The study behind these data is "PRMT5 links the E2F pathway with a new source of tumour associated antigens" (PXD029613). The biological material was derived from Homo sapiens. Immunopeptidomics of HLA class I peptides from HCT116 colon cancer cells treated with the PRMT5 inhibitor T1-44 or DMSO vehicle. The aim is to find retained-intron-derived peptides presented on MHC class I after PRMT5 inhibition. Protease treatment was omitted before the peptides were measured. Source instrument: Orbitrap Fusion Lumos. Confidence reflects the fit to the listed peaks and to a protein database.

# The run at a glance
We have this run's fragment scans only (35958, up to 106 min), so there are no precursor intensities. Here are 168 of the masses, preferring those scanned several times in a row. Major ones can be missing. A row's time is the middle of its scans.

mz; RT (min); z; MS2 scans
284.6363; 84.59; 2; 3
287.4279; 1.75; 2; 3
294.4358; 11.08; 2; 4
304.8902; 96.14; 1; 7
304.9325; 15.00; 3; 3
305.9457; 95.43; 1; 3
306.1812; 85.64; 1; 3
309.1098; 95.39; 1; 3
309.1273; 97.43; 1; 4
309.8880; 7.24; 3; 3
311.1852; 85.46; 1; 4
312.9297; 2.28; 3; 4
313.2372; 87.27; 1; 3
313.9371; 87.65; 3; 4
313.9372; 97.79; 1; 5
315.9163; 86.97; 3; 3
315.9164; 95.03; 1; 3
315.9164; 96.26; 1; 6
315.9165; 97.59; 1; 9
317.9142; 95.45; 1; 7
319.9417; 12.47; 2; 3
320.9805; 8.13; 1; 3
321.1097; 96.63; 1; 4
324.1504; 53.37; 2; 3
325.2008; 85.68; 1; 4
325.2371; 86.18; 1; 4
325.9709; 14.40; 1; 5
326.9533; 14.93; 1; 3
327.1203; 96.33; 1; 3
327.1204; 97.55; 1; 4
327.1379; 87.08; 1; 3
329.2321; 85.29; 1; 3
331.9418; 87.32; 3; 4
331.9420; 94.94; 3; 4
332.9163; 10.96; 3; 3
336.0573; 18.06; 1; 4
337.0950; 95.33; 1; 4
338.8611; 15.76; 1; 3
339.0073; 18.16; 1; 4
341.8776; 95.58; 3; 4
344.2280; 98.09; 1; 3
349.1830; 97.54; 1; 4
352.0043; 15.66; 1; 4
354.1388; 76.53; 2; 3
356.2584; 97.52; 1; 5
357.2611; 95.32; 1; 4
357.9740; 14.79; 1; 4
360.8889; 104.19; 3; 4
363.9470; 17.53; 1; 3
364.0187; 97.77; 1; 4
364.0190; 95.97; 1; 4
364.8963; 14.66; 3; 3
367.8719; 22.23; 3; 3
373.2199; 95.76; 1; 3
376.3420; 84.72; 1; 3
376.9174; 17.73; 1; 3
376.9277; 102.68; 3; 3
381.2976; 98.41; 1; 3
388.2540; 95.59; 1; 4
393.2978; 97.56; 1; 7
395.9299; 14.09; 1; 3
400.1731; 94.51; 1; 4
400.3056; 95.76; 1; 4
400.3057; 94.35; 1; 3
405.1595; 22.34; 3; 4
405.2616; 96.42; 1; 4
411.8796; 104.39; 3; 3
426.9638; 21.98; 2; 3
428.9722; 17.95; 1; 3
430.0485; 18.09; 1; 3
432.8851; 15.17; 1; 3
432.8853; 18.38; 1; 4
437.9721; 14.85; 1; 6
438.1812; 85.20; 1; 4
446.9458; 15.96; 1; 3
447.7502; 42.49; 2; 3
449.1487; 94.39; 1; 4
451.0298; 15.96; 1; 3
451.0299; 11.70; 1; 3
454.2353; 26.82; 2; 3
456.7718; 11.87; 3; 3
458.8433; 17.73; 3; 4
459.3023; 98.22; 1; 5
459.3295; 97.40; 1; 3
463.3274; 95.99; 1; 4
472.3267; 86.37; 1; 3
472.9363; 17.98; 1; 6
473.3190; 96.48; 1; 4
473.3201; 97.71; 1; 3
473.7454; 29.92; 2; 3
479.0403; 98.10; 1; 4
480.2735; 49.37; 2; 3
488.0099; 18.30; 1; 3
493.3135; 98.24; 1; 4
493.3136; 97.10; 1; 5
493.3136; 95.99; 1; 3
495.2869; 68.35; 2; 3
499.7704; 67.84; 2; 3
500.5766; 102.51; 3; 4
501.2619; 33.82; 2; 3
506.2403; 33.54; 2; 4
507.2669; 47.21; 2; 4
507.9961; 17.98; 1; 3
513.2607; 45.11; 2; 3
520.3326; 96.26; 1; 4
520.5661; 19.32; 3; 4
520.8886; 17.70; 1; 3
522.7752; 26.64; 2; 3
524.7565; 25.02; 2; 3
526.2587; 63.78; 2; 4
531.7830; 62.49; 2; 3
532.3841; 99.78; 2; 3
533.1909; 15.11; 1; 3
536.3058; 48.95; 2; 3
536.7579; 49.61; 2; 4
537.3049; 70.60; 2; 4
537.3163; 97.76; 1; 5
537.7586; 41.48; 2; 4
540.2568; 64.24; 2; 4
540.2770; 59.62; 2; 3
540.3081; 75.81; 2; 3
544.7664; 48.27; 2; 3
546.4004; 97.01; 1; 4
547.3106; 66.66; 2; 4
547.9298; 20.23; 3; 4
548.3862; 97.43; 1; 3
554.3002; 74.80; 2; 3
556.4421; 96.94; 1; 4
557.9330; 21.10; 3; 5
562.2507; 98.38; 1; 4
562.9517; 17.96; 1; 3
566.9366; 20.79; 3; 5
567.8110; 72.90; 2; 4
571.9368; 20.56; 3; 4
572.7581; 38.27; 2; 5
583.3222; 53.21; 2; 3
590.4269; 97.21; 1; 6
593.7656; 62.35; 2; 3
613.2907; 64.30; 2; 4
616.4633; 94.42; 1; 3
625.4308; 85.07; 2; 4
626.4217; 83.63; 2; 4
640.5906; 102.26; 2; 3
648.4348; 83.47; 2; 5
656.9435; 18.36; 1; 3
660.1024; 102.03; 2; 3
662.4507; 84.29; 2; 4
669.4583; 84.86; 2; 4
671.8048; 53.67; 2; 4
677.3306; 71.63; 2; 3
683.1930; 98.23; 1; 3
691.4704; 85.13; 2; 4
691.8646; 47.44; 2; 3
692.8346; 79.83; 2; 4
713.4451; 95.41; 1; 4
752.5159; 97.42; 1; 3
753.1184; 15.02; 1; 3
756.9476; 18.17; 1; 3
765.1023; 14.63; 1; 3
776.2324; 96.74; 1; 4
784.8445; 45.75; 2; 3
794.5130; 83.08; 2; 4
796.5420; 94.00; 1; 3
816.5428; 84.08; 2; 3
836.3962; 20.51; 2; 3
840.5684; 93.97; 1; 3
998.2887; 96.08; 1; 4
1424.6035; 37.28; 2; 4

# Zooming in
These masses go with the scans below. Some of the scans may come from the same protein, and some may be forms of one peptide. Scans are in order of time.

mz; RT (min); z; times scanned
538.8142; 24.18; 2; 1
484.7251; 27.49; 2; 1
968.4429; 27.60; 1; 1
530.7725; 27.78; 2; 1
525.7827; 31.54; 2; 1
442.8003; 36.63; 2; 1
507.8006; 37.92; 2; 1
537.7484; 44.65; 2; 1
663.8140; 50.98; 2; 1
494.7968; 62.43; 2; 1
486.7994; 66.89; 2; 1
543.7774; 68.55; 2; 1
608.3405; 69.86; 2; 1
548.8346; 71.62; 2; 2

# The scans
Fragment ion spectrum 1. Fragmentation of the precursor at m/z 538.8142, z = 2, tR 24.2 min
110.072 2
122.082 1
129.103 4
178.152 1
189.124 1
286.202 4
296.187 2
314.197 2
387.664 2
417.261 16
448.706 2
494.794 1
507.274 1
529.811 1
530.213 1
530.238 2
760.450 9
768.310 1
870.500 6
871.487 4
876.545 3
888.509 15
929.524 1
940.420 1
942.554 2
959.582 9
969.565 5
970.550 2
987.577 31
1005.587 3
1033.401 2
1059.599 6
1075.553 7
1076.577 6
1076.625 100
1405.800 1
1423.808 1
Fragment ions: 189.12 is y2 | 529.81 is parent-H2O^2+ | 760.45 is b6 | 870.50 is b7-H2O | 871.49 is b7-NH3 | 876.55 is y7 | 888.51 is b7 | 959.58 is a8 | 969.57 is b8-H2O | 970.55 is b8-NH3 | 987.58 is b8 | 1005.59 is y8 | 1076.63 is parent
Possible identities:
* AERKFKQVA	0.99
Protein: DnaJ homolog subfamily B member 6 (DNAJB6, O75190)

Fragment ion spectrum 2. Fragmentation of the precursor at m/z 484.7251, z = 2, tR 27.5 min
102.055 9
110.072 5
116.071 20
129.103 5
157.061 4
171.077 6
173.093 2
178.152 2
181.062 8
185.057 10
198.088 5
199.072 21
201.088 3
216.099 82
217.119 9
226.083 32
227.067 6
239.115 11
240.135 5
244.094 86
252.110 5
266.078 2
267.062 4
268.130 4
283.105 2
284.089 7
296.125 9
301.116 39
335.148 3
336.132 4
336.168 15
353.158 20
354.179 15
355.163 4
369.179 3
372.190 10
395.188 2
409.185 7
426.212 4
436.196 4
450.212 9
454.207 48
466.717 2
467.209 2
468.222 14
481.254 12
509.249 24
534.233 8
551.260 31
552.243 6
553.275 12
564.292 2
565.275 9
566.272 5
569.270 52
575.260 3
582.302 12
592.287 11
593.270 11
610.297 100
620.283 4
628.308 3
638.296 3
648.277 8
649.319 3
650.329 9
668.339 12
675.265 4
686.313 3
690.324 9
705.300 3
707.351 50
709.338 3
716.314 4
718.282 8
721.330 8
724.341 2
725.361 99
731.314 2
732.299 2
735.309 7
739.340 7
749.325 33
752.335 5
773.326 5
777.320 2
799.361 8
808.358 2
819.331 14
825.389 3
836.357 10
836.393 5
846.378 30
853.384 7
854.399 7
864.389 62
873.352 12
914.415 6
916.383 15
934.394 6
Fragment ions: 102.06 is E immonium | 110.07 is H immonium | 116.07 is y1 | 216.10 is a2 | 217.12 is y2 | 226.08 is b2-H2O | 227.07 is b2-NH3 | 239.12 is int(HT) | 244.09 is b2 | 252.11 is int(NH) | 283.11 is b3-H2O | 284.09 is b3-NH3 | 301.12 is b3 | 335.15 is int(TNH-H2O) | 336.17 is y3-H2O | 353.16 is int(TNH) | 354.18 is y3 | 372.19 is int(GVTN) | 450.21 is y4-H2O | 454.21 is int(TNHT) | 468.22 is y4 | 551.26 is y5-H2O | 552.24 is y5-NH3 | 569.27 is y5 | 650.33 is y6-H2O | 668.34 is y6 | 707.35 is y7-H2O | 724.34 is a7 | 725.36 is y7 | 735.31 is b7-NH3 | 752.34 is b7 | 825.39 is a8 | 836.36 is b8-NH3 | 836.39 is y8-H2O | 853.38 is b8 | 854.40 is y8
Possible identities:
* NEGVTNHTP	0.99
Protein: Nuclear protein MDM1 (MDM1, Q8TC05)

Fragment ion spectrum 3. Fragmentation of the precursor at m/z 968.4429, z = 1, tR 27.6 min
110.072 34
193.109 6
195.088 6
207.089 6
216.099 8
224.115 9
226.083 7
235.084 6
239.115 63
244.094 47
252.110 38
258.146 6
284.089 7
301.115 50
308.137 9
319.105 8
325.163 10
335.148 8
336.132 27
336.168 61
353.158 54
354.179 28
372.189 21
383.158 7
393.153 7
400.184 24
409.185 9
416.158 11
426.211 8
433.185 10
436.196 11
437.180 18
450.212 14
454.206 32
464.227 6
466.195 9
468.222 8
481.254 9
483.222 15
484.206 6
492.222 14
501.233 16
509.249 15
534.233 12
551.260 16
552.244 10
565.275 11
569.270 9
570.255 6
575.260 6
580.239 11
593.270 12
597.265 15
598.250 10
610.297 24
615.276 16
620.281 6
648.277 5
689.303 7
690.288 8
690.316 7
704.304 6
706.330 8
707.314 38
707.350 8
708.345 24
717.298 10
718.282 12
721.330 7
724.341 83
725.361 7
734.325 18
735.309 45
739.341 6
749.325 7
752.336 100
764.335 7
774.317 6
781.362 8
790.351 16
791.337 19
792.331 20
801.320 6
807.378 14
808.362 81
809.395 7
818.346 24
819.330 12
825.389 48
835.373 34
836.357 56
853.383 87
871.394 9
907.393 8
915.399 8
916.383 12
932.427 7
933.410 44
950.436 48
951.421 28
Same neutral mass as scan 2, at another charge and at about the same time. The peaks in common include scan 2's b2, b3, b7, b8, y3, y4, y5 and y7.
Fragment ions: 110.07 is H immonium | 216.10 is a2 | 224.12 is int(NH-CO) | 239.12 is int(HT) | 244.09 is b2 | 252.11 is int(NH) | 258.15 is int(GVT) | 301.12 is b3 | 335.15 is int(TNH-H2O) | 336.17 is y3-H2O | 353.16 is int(TNH) | 354.18 is y3 | 372.19 is a4 | 383.16 is b4-NH3 | 400.18 is b4 | 450.21 is y4-H2O | 454.21 is int(TNHT) | 468.22 is y4 | 483.22 is b5-H2O | 484.21 is b5-NH3 | 501.23 is b5 | 551.26 is y5-H2O | 552.24 is y5-NH3 | 569.27 is y5 | 597.27 is b6-H2O | 598.25 is b6-NH3 | 615.28 is b6 | 707.35 is y7-H2O | 724.34 is a7 | 725.36 is y7 | 734.33 is b7-H2O | 735.31 is b7-NH3 | 752.34 is b7 | 825.39 is a8 | 835.37 is b8-H2O | 836.36 is b8-NH3 | 853.38 is b8 | 950.44 is parent-H2O | 951.42 is parent-NH3
Possible identities:
* NEGVTNHTP	0.99
Protein: Nuclear protein MDM1 (MDM1, Q8TC05)

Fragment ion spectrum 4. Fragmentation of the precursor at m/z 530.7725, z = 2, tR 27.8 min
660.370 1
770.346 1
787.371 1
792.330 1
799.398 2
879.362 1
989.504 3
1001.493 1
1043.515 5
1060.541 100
Fragment ions: 660.37 is y6 | 770.35 is b6-NH3 | 787.37 is b6 | 1060.54 is parent
Possible identities:
* REDTERIAA	0.90
Protein: ATP-dependent DNA helicase Q4 (RECQL4, O94761)

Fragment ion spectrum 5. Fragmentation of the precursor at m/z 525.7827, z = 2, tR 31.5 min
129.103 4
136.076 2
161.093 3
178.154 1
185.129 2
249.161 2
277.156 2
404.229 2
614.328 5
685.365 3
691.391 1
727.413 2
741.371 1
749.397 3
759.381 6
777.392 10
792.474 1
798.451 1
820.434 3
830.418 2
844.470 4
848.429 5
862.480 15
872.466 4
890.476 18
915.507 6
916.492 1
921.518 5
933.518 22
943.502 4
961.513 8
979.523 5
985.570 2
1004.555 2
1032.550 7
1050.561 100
Fragment ions: 136.08 is Y immonium | 161.09 is y2 | 614.33 is b5 | 749.40 is a6 | 759.38 is b6-H2O | 777.39 is b6 | 792.47 is y7 | 862.48 is a7 | 872.47 is b7-H2O | 890.48 is b7 | 921.52 is y8 | 933.52 is a8 | 943.50 is b8-H2O | 961.51 is b8 | 1050.56 is parent
Possible identities:
* EERAKYLAA	0.99
Protein: MAP7 domain-containing protein 1 (MAP7D1, Q3KQU3)

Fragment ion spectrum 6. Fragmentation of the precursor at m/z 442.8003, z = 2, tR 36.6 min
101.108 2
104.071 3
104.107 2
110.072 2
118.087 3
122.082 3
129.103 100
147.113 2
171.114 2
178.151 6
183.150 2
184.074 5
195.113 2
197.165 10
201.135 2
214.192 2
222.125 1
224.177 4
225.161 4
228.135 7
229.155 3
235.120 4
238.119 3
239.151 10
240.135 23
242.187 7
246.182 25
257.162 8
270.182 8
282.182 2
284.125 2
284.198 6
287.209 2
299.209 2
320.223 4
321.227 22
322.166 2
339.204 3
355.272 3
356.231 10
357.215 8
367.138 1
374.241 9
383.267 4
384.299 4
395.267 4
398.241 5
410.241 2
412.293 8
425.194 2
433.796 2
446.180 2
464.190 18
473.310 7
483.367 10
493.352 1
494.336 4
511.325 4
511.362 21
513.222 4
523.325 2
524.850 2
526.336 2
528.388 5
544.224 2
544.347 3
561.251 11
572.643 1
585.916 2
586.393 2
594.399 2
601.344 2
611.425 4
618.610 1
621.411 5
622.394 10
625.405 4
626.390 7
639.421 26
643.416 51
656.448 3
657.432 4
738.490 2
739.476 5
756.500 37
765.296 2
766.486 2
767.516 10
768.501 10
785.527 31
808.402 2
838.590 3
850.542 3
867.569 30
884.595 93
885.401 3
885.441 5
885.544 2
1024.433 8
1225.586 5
Fragment ions: 101.11 is a1 | 118.09 is y1 | 214.19 is a2 | 224.18 is b2-H2O | 225.16 is b2-NH3 | 229.16 is y2-NH3 | 242.19 is b2 | 246.18 is y2 | 270.18 is int(GLV) | 282.18 is b3-NH3 | 284.20 is int(LGL) | 299.21 is b3 | 356.23 is y3-H2O | 357.22 is y3-NH3 | 374.24 is y3 | 383.27 is int(LGLV) | 384.30 is a4 | 395.27 is b4-NH3 | 398.24 is int(GLVQ) | 412.29 is b4 | 433.80 is parent-H2O^2+ | 473.31 is y4 | 483.37 is a5 | 493.35 is b5-H2O | 494.34 is b5-NH3 | 511.36 is b5 | 586.39 is y5 | 611.43 is a6 | 621.41 is b6-H2O | 622.39 is b6-NH3 | 626.39 is y6-NH3 | 639.42 is b6 | 643.42 is y6 | 739.48 is y7-NH3 | 756.50 is y7 | 767.52 is b7 | 884.60 is parent
Possible identities:
* KLGLVQKV	0.99
Protein: Ubiquitin carboxyl-terminal hydrolase 3 (USP3, Q9Y6I4)

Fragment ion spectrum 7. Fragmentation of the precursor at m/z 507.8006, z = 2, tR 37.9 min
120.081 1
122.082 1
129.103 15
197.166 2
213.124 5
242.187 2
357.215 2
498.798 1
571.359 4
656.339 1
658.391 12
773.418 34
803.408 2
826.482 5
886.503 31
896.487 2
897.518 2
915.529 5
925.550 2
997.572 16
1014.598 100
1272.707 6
Fragment ions: 242.19 is b2 | 357.22 is b3 | 498.80 is parent-H2O^2+ | 571.36 is y5 | 658.39 is y6 | 773.42 is y7 | 886.50 is y8 | 897.52 is b8 | 1014.60 is parent
Possible identities:
* KLDSPRVTV	0.99
Protein: Protein-lysine N-methyltransferase EEF2KMT (EEF2KMT, Q96G04)

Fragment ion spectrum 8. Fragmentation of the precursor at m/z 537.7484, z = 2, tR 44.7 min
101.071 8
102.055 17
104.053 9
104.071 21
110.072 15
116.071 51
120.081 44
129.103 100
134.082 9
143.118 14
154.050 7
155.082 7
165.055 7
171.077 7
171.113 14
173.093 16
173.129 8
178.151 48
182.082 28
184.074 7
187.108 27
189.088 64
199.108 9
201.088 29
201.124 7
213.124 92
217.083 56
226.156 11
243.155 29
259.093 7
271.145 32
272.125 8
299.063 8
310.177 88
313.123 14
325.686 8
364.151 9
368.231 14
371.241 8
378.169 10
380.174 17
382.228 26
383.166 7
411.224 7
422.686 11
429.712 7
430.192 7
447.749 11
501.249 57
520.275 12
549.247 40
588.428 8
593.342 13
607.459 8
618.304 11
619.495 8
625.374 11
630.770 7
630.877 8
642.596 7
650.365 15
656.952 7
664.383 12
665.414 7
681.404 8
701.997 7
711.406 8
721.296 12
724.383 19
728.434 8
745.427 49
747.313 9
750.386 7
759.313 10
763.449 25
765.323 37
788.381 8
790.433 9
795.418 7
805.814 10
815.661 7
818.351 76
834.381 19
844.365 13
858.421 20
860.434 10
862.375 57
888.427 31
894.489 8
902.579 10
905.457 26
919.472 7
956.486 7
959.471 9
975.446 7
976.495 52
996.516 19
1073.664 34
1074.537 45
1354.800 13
Fragment ions: 102.06 is E immonium | 110.07 is H immonium | 116.07 is y1 | 120.08 is F immonium | 189.09 is a2 | 213.12 is y2 | 217.08 is b2 | 310.18 is y3 | 364.15 is b3 | 383.17 is b6^2+ | 411.22 is y4 | 422.69 is b7-H2O^2+ | 429.71 is y7^2+ | 549.25 is int(FYHT) | 747.31 is b6-H2O | 765.32 is b6 | 834.38 is a7 | 844.37 is b7-H2O | 858.42 is y7 | 862.38 is b7
Possible identities:
* SEFYHTPPP	0.99
Protein: SPRY domain-containing protein 7 (SPRYD7, Q5W111)
Probable co-eluting peptide: VADKVHLMY (2+), giving 171.11 is b2 | 182.08 is y1 | 313.12 is y2 | 650.37 is b6 | 763.45 is b7 | 790.43 is y6 | 894.49 is b8 | 905.46 is y7 | 976.50 is y8

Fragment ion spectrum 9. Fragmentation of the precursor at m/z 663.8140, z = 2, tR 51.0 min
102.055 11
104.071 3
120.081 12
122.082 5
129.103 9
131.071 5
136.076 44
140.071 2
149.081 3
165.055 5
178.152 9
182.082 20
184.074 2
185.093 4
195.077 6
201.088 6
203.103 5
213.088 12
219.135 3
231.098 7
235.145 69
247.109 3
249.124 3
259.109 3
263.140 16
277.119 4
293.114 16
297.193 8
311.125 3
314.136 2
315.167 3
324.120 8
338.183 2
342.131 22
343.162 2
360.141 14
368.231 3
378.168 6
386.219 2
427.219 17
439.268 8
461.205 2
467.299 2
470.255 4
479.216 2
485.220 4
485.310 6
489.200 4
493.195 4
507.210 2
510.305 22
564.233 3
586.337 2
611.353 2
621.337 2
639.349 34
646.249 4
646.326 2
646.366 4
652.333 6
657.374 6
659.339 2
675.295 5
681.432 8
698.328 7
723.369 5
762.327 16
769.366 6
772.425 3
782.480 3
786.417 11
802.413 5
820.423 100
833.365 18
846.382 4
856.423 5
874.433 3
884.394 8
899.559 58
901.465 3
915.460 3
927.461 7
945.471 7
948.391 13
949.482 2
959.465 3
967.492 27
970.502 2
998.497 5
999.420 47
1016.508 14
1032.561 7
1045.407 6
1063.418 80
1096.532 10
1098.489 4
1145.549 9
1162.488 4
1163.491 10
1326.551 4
Fragment ions: 102.06 is a1 | 120.08 is F immonium | 136.08 is Y immonium | 182.08 is y1 | 203.10 is a2 | 213.09 is b2-H2O | 231.10 is b2 | 293.11 is y2-H2O | 297.19 is int(PAK) | 311.13 is y2 | 342.13 is b3-H2O | 343.16 is int(AAAE) | 360.14 is b3 | 368.23 is int(PAKA) | 378.17 is int(TEF) | 439.27 is int(PAKAA) | 479.22 is a4 | 489.20 is b4-H2O | 507.21 is b4 | 510.31 is int(PAKAAA) | 652.33 is y6 | 675.30 is b6 | 723.37 is y7 | 802.41 is y8-H2O | 820.42 is y8 | 856.42 is b8-H2O | 874.43 is b8 | 927.46 is b9-H2O | 945.47 is b9 | 949.48 is y9-H2O | 967.49 is y9 | 998.50 is b10-H2O | 1016.51 is b10 | 1096.53 is y10 | 1145.55 is b11
Possible identities:
* ETEFPAKAAAEY	0.99
Protein: Transcription factor AP-2-epsilon (TFAP2E, Q6VUC0)

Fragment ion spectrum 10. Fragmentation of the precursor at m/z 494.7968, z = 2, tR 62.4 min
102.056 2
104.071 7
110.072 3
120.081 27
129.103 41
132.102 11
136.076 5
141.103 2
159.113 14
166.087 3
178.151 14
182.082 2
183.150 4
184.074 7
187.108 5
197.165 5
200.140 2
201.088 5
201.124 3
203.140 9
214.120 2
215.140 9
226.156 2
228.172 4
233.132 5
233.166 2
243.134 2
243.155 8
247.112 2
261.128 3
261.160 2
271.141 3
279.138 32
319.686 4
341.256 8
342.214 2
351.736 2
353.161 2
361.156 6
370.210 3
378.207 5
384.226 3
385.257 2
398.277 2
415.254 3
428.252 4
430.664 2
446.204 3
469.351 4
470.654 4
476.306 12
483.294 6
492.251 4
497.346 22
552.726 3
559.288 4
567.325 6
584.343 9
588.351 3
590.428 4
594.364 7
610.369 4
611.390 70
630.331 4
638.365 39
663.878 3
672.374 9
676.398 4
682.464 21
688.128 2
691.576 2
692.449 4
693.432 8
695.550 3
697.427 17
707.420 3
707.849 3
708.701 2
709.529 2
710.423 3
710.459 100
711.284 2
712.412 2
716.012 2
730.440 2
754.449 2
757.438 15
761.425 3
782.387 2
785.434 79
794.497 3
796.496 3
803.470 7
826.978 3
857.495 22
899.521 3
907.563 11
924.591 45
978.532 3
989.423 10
Fragment ions: 132.10 is y1 | 215.14 is y2-CH4SO | 228.17 is b2 | 261.13 is y2-H2O | 271.14 is int(GVN) | 279.14 is y2 | 341.26 is b3 | 361.16 is int(NVM(ox)) | 370.21 is int(GVNV) | 378.21 is y3 | 384.23 is int(LGVN) | 398.28 is b4 | 428.25 is y4-CH4SO | 469.35 is a5 | 492.25 is y4 | 497.35 is b5 | 584.34 is y6-CH4SO | 594.36 is b6-NH3 | 611.39 is b6 | 682.46 is a7 | 692.45 is b7-H2O | 693.43 is b7-NH3 | 697.43 is y7-CH4SO | 710.46 is b7 | 761.43 is y7 | 796.50 is y8-CH4SO | 857.50 is b8
Possible identities:
* KVLGVNVM(ox)L	0.99
Protein: Cellular retinoic acid-binding protein 2 (CRABP2, P29373)

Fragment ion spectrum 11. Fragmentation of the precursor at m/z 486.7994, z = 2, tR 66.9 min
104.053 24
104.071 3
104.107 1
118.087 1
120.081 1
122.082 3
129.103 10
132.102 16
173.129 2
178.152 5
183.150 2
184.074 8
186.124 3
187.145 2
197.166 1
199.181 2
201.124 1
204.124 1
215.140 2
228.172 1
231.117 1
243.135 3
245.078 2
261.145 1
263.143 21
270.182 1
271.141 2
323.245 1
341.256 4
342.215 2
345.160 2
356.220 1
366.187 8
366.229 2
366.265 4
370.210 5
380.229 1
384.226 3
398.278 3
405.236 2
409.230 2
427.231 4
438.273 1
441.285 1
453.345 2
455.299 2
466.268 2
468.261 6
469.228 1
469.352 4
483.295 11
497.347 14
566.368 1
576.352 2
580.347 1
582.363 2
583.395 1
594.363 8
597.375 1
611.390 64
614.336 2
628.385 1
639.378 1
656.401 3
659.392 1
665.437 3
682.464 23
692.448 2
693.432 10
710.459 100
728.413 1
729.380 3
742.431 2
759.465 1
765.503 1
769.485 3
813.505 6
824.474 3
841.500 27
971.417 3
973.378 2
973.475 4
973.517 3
Compared with scan 10, the neutral mass is about 15.99 Da lighter. Recurring here: scan 10's b2, b3, b4, b5, b6, b7 and y1. Moved by the same mass: that scan's b8 to 841.50, y2 to 263.14.
Fragment ions: 104.05 is M immonium | 132.10 is y1 | 228.17 is b2 | 231.12 is int(VM) | 263.14 is y2 | 270.18 is int(VLG) | 271.14 is int(GVN) | 323.25 is b3-H2O | 341.26 is b3 | 345.16 is int(NVM) | 370.21 is int(GVNV) | 384.23 is int(LGVN) | 398.28 is b4 | 469.35 is a5 | 497.35 is b5 | 583.40 is a6 | 594.36 is b6-NH3 | 611.39 is b6 | 682.46 is a7 | 692.45 is b7-H2O | 693.43 is b7-NH3 | 710.46 is b7 | 813.51 is a8 | 824.47 is b8-NH3 | 841.50 is b8
Possible identities:
* KVLGVNVML	0.99
Protein: Cellular retinoic acid-binding protein 2 (CRABP2, P29373)

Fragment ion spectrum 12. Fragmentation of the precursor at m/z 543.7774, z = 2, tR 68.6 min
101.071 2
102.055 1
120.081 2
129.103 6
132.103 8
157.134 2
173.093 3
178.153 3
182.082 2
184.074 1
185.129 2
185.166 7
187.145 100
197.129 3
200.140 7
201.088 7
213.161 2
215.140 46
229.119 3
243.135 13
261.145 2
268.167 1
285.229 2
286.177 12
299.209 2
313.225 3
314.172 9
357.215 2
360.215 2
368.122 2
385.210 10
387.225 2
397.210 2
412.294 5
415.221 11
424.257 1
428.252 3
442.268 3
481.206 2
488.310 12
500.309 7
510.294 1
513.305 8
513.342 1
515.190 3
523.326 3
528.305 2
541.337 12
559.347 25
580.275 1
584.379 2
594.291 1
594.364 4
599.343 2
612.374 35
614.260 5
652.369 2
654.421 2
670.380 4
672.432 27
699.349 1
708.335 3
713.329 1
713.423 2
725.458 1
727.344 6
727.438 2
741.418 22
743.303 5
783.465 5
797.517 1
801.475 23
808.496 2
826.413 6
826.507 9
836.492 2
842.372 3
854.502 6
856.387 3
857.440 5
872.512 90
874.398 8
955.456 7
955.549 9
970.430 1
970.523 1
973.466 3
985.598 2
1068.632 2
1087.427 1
Fragment ions: 102.06 is E immonium | 120.08 is F immonium | 132.10 is y1 | 185.17 is a2 | 213.16 is b2 | 243.14 is y2-H2O | 261.15 is y2 | 360.22 is y3 | 580.28 is b5 | 699.35 is a6 | 727.34 is b6 | 826.41 is b7 | 856.39 is y7-H2O | 874.40 is y7 | 955.46 is b8 | 973.47 is y8
Possible identities:
* LVDDHFVEL	0.90
Protein: BBSome complex assembly protein BBS10 (BBS10, Q8TAM1)
Probable co-eluting peptide: TLAEIAKVEL (2+), giving 215.14 is b2 | 286.18 is b3 | 415.22 is b4 | 488.31 is y4 | 528.31 is b5 | 559.35 is y5 | 599.34 is b6 | 672.43 is y6 | 727.44 is b7 | 801.48 is y7 | 826.51 is b8 | 872.51 is y8 | 955.55 is b9 | 985.60 is y9

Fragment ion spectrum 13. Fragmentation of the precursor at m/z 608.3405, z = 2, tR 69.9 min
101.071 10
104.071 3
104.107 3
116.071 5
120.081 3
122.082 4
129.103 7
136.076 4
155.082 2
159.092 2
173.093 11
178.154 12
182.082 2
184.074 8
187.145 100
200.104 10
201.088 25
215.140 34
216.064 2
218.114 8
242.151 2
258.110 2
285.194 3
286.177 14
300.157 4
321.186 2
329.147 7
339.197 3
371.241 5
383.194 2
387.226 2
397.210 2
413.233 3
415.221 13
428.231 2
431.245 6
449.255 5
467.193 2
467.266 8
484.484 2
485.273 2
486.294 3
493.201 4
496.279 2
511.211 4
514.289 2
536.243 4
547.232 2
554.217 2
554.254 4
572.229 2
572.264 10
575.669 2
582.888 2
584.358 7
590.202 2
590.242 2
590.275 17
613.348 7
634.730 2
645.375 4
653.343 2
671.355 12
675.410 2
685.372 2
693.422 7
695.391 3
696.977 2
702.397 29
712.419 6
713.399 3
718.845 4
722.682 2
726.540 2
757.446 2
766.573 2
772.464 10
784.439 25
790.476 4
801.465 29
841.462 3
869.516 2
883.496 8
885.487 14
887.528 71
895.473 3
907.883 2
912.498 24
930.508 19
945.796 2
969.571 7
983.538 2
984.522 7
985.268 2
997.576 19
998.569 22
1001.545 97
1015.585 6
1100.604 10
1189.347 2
Fragment ions: 101.07 is Q immonium | 159.09 is W immonium | 187.15 is a2 | 200.10 is y2-H2O | 201.09 is y2-NH3 | 215.14 is b2 | 218.11 is y2 | 242.15 is int(LQ) | 285.19 is int(VGK) | 286.18 is b3 | 300.16 is int(AEV) | 387.23 is a4 | 397.21 is b4-H2O | 415.22 is b4 | 428.23 is int(WLQ) | 486.29 is a5 | 496.28 is b5-H2O | 514.29 is b5 | 645.38 is y5 | 685.37 is y6-NH3 | 702.40 is y6 | 784.44 is y7-NH3 | 801.47 is y7 | 885.49 is b8 | 912.50 is y8-H2O | 930.51 is y8 | 983.54 is y9-H2O | 984.52 is y9-NH3 | 998.57 is b9 | 1001.55 is y9
Possible identities:
* TIAEVGKWLQA	0.99
Protein: Glycogen debranching enzyme (AGL, P35573)

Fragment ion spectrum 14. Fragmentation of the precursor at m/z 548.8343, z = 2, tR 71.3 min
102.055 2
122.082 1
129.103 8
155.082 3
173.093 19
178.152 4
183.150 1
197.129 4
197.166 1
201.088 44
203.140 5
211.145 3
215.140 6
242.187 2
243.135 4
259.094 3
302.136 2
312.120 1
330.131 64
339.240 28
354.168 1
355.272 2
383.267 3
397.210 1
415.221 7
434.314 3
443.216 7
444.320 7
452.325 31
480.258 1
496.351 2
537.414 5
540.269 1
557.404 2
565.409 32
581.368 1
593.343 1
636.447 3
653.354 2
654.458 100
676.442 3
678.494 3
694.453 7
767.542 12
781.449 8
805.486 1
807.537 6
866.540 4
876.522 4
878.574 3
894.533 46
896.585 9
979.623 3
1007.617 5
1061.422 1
Fragment ions: 102.06 is E immonium | 173.09 is a2 | 183.15 is int(IP-CO) | 201.09 is b2 | 203.14 is y2 | 211.15 is int(IP) | 215.14 is int(EI-CO) | 242.19 is int(LK) | 243.14 is int(EI) | 259.09 is int(EE) | 302.14 is a3 | 312.12 is b3-H2O | 330.13 is b3 | 339.24 is int(PLK) | 355.27 is int(LKI) | 415.22 is a4 | 443.22 is b4 | 444.32 is y4 | 452.33 is int(IPLK) | 540.27 is b5 | 557.40 is y5 | 565.41 is int(PLKIL) | 653.35 is b6 | 654.46 is y6 | 767.54 is y7 | 781.45 is b7 | 866.54 is a8 | 876.52 is b8-H2O | 878.57 is y8-H2O | 894.53 is b8 | 896.59 is y8 | 979.62 is a9 | 1007.62 is b9
Possible identities:
* AEEIPLKILA	0.99
Protein: Insulin-like growth factor 2 mRNA-binding protein 2 (IGF2BP2, Q9Y6M1)

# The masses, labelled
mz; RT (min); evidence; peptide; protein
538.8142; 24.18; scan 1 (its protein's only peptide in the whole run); AERKFKQVA; DNAJB6 (rests on one peptide)
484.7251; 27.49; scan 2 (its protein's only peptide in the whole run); NEGVTNHTP; MDM1 (rests on one peptide)
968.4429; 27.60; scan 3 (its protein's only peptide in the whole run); NEGVTNHTP; MDM1 (rests on one peptide)
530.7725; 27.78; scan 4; REDTERIAA; RECQL4
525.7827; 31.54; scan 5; EERAKYLAA; MAP7D1
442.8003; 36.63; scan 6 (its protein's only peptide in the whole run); KLGLVQKV; USP3 (rests on one peptide)
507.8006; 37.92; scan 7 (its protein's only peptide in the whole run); KLDSPRVTV; EEF2KMT (rests on one peptide)
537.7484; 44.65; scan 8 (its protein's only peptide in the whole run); SEFYHTPPP; SPRYD7 (rests on one peptide)
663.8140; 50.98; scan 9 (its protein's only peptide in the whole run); ETEFPAKAAAEY; TFAP2E (rests on one peptide)
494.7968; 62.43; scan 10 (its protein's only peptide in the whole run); KVLGVNVM(ox)L; CRABP2 (rests on one peptide)
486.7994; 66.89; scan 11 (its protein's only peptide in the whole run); KVLGVNVML; CRABP2 (rests on one peptide)
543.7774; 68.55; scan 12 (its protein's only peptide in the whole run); LVDDHFVEL; BBS10 (rests on one peptide)
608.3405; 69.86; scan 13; TIAEVGKWLQA; AGL
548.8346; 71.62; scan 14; AEEIPLKILA; IGF2BP2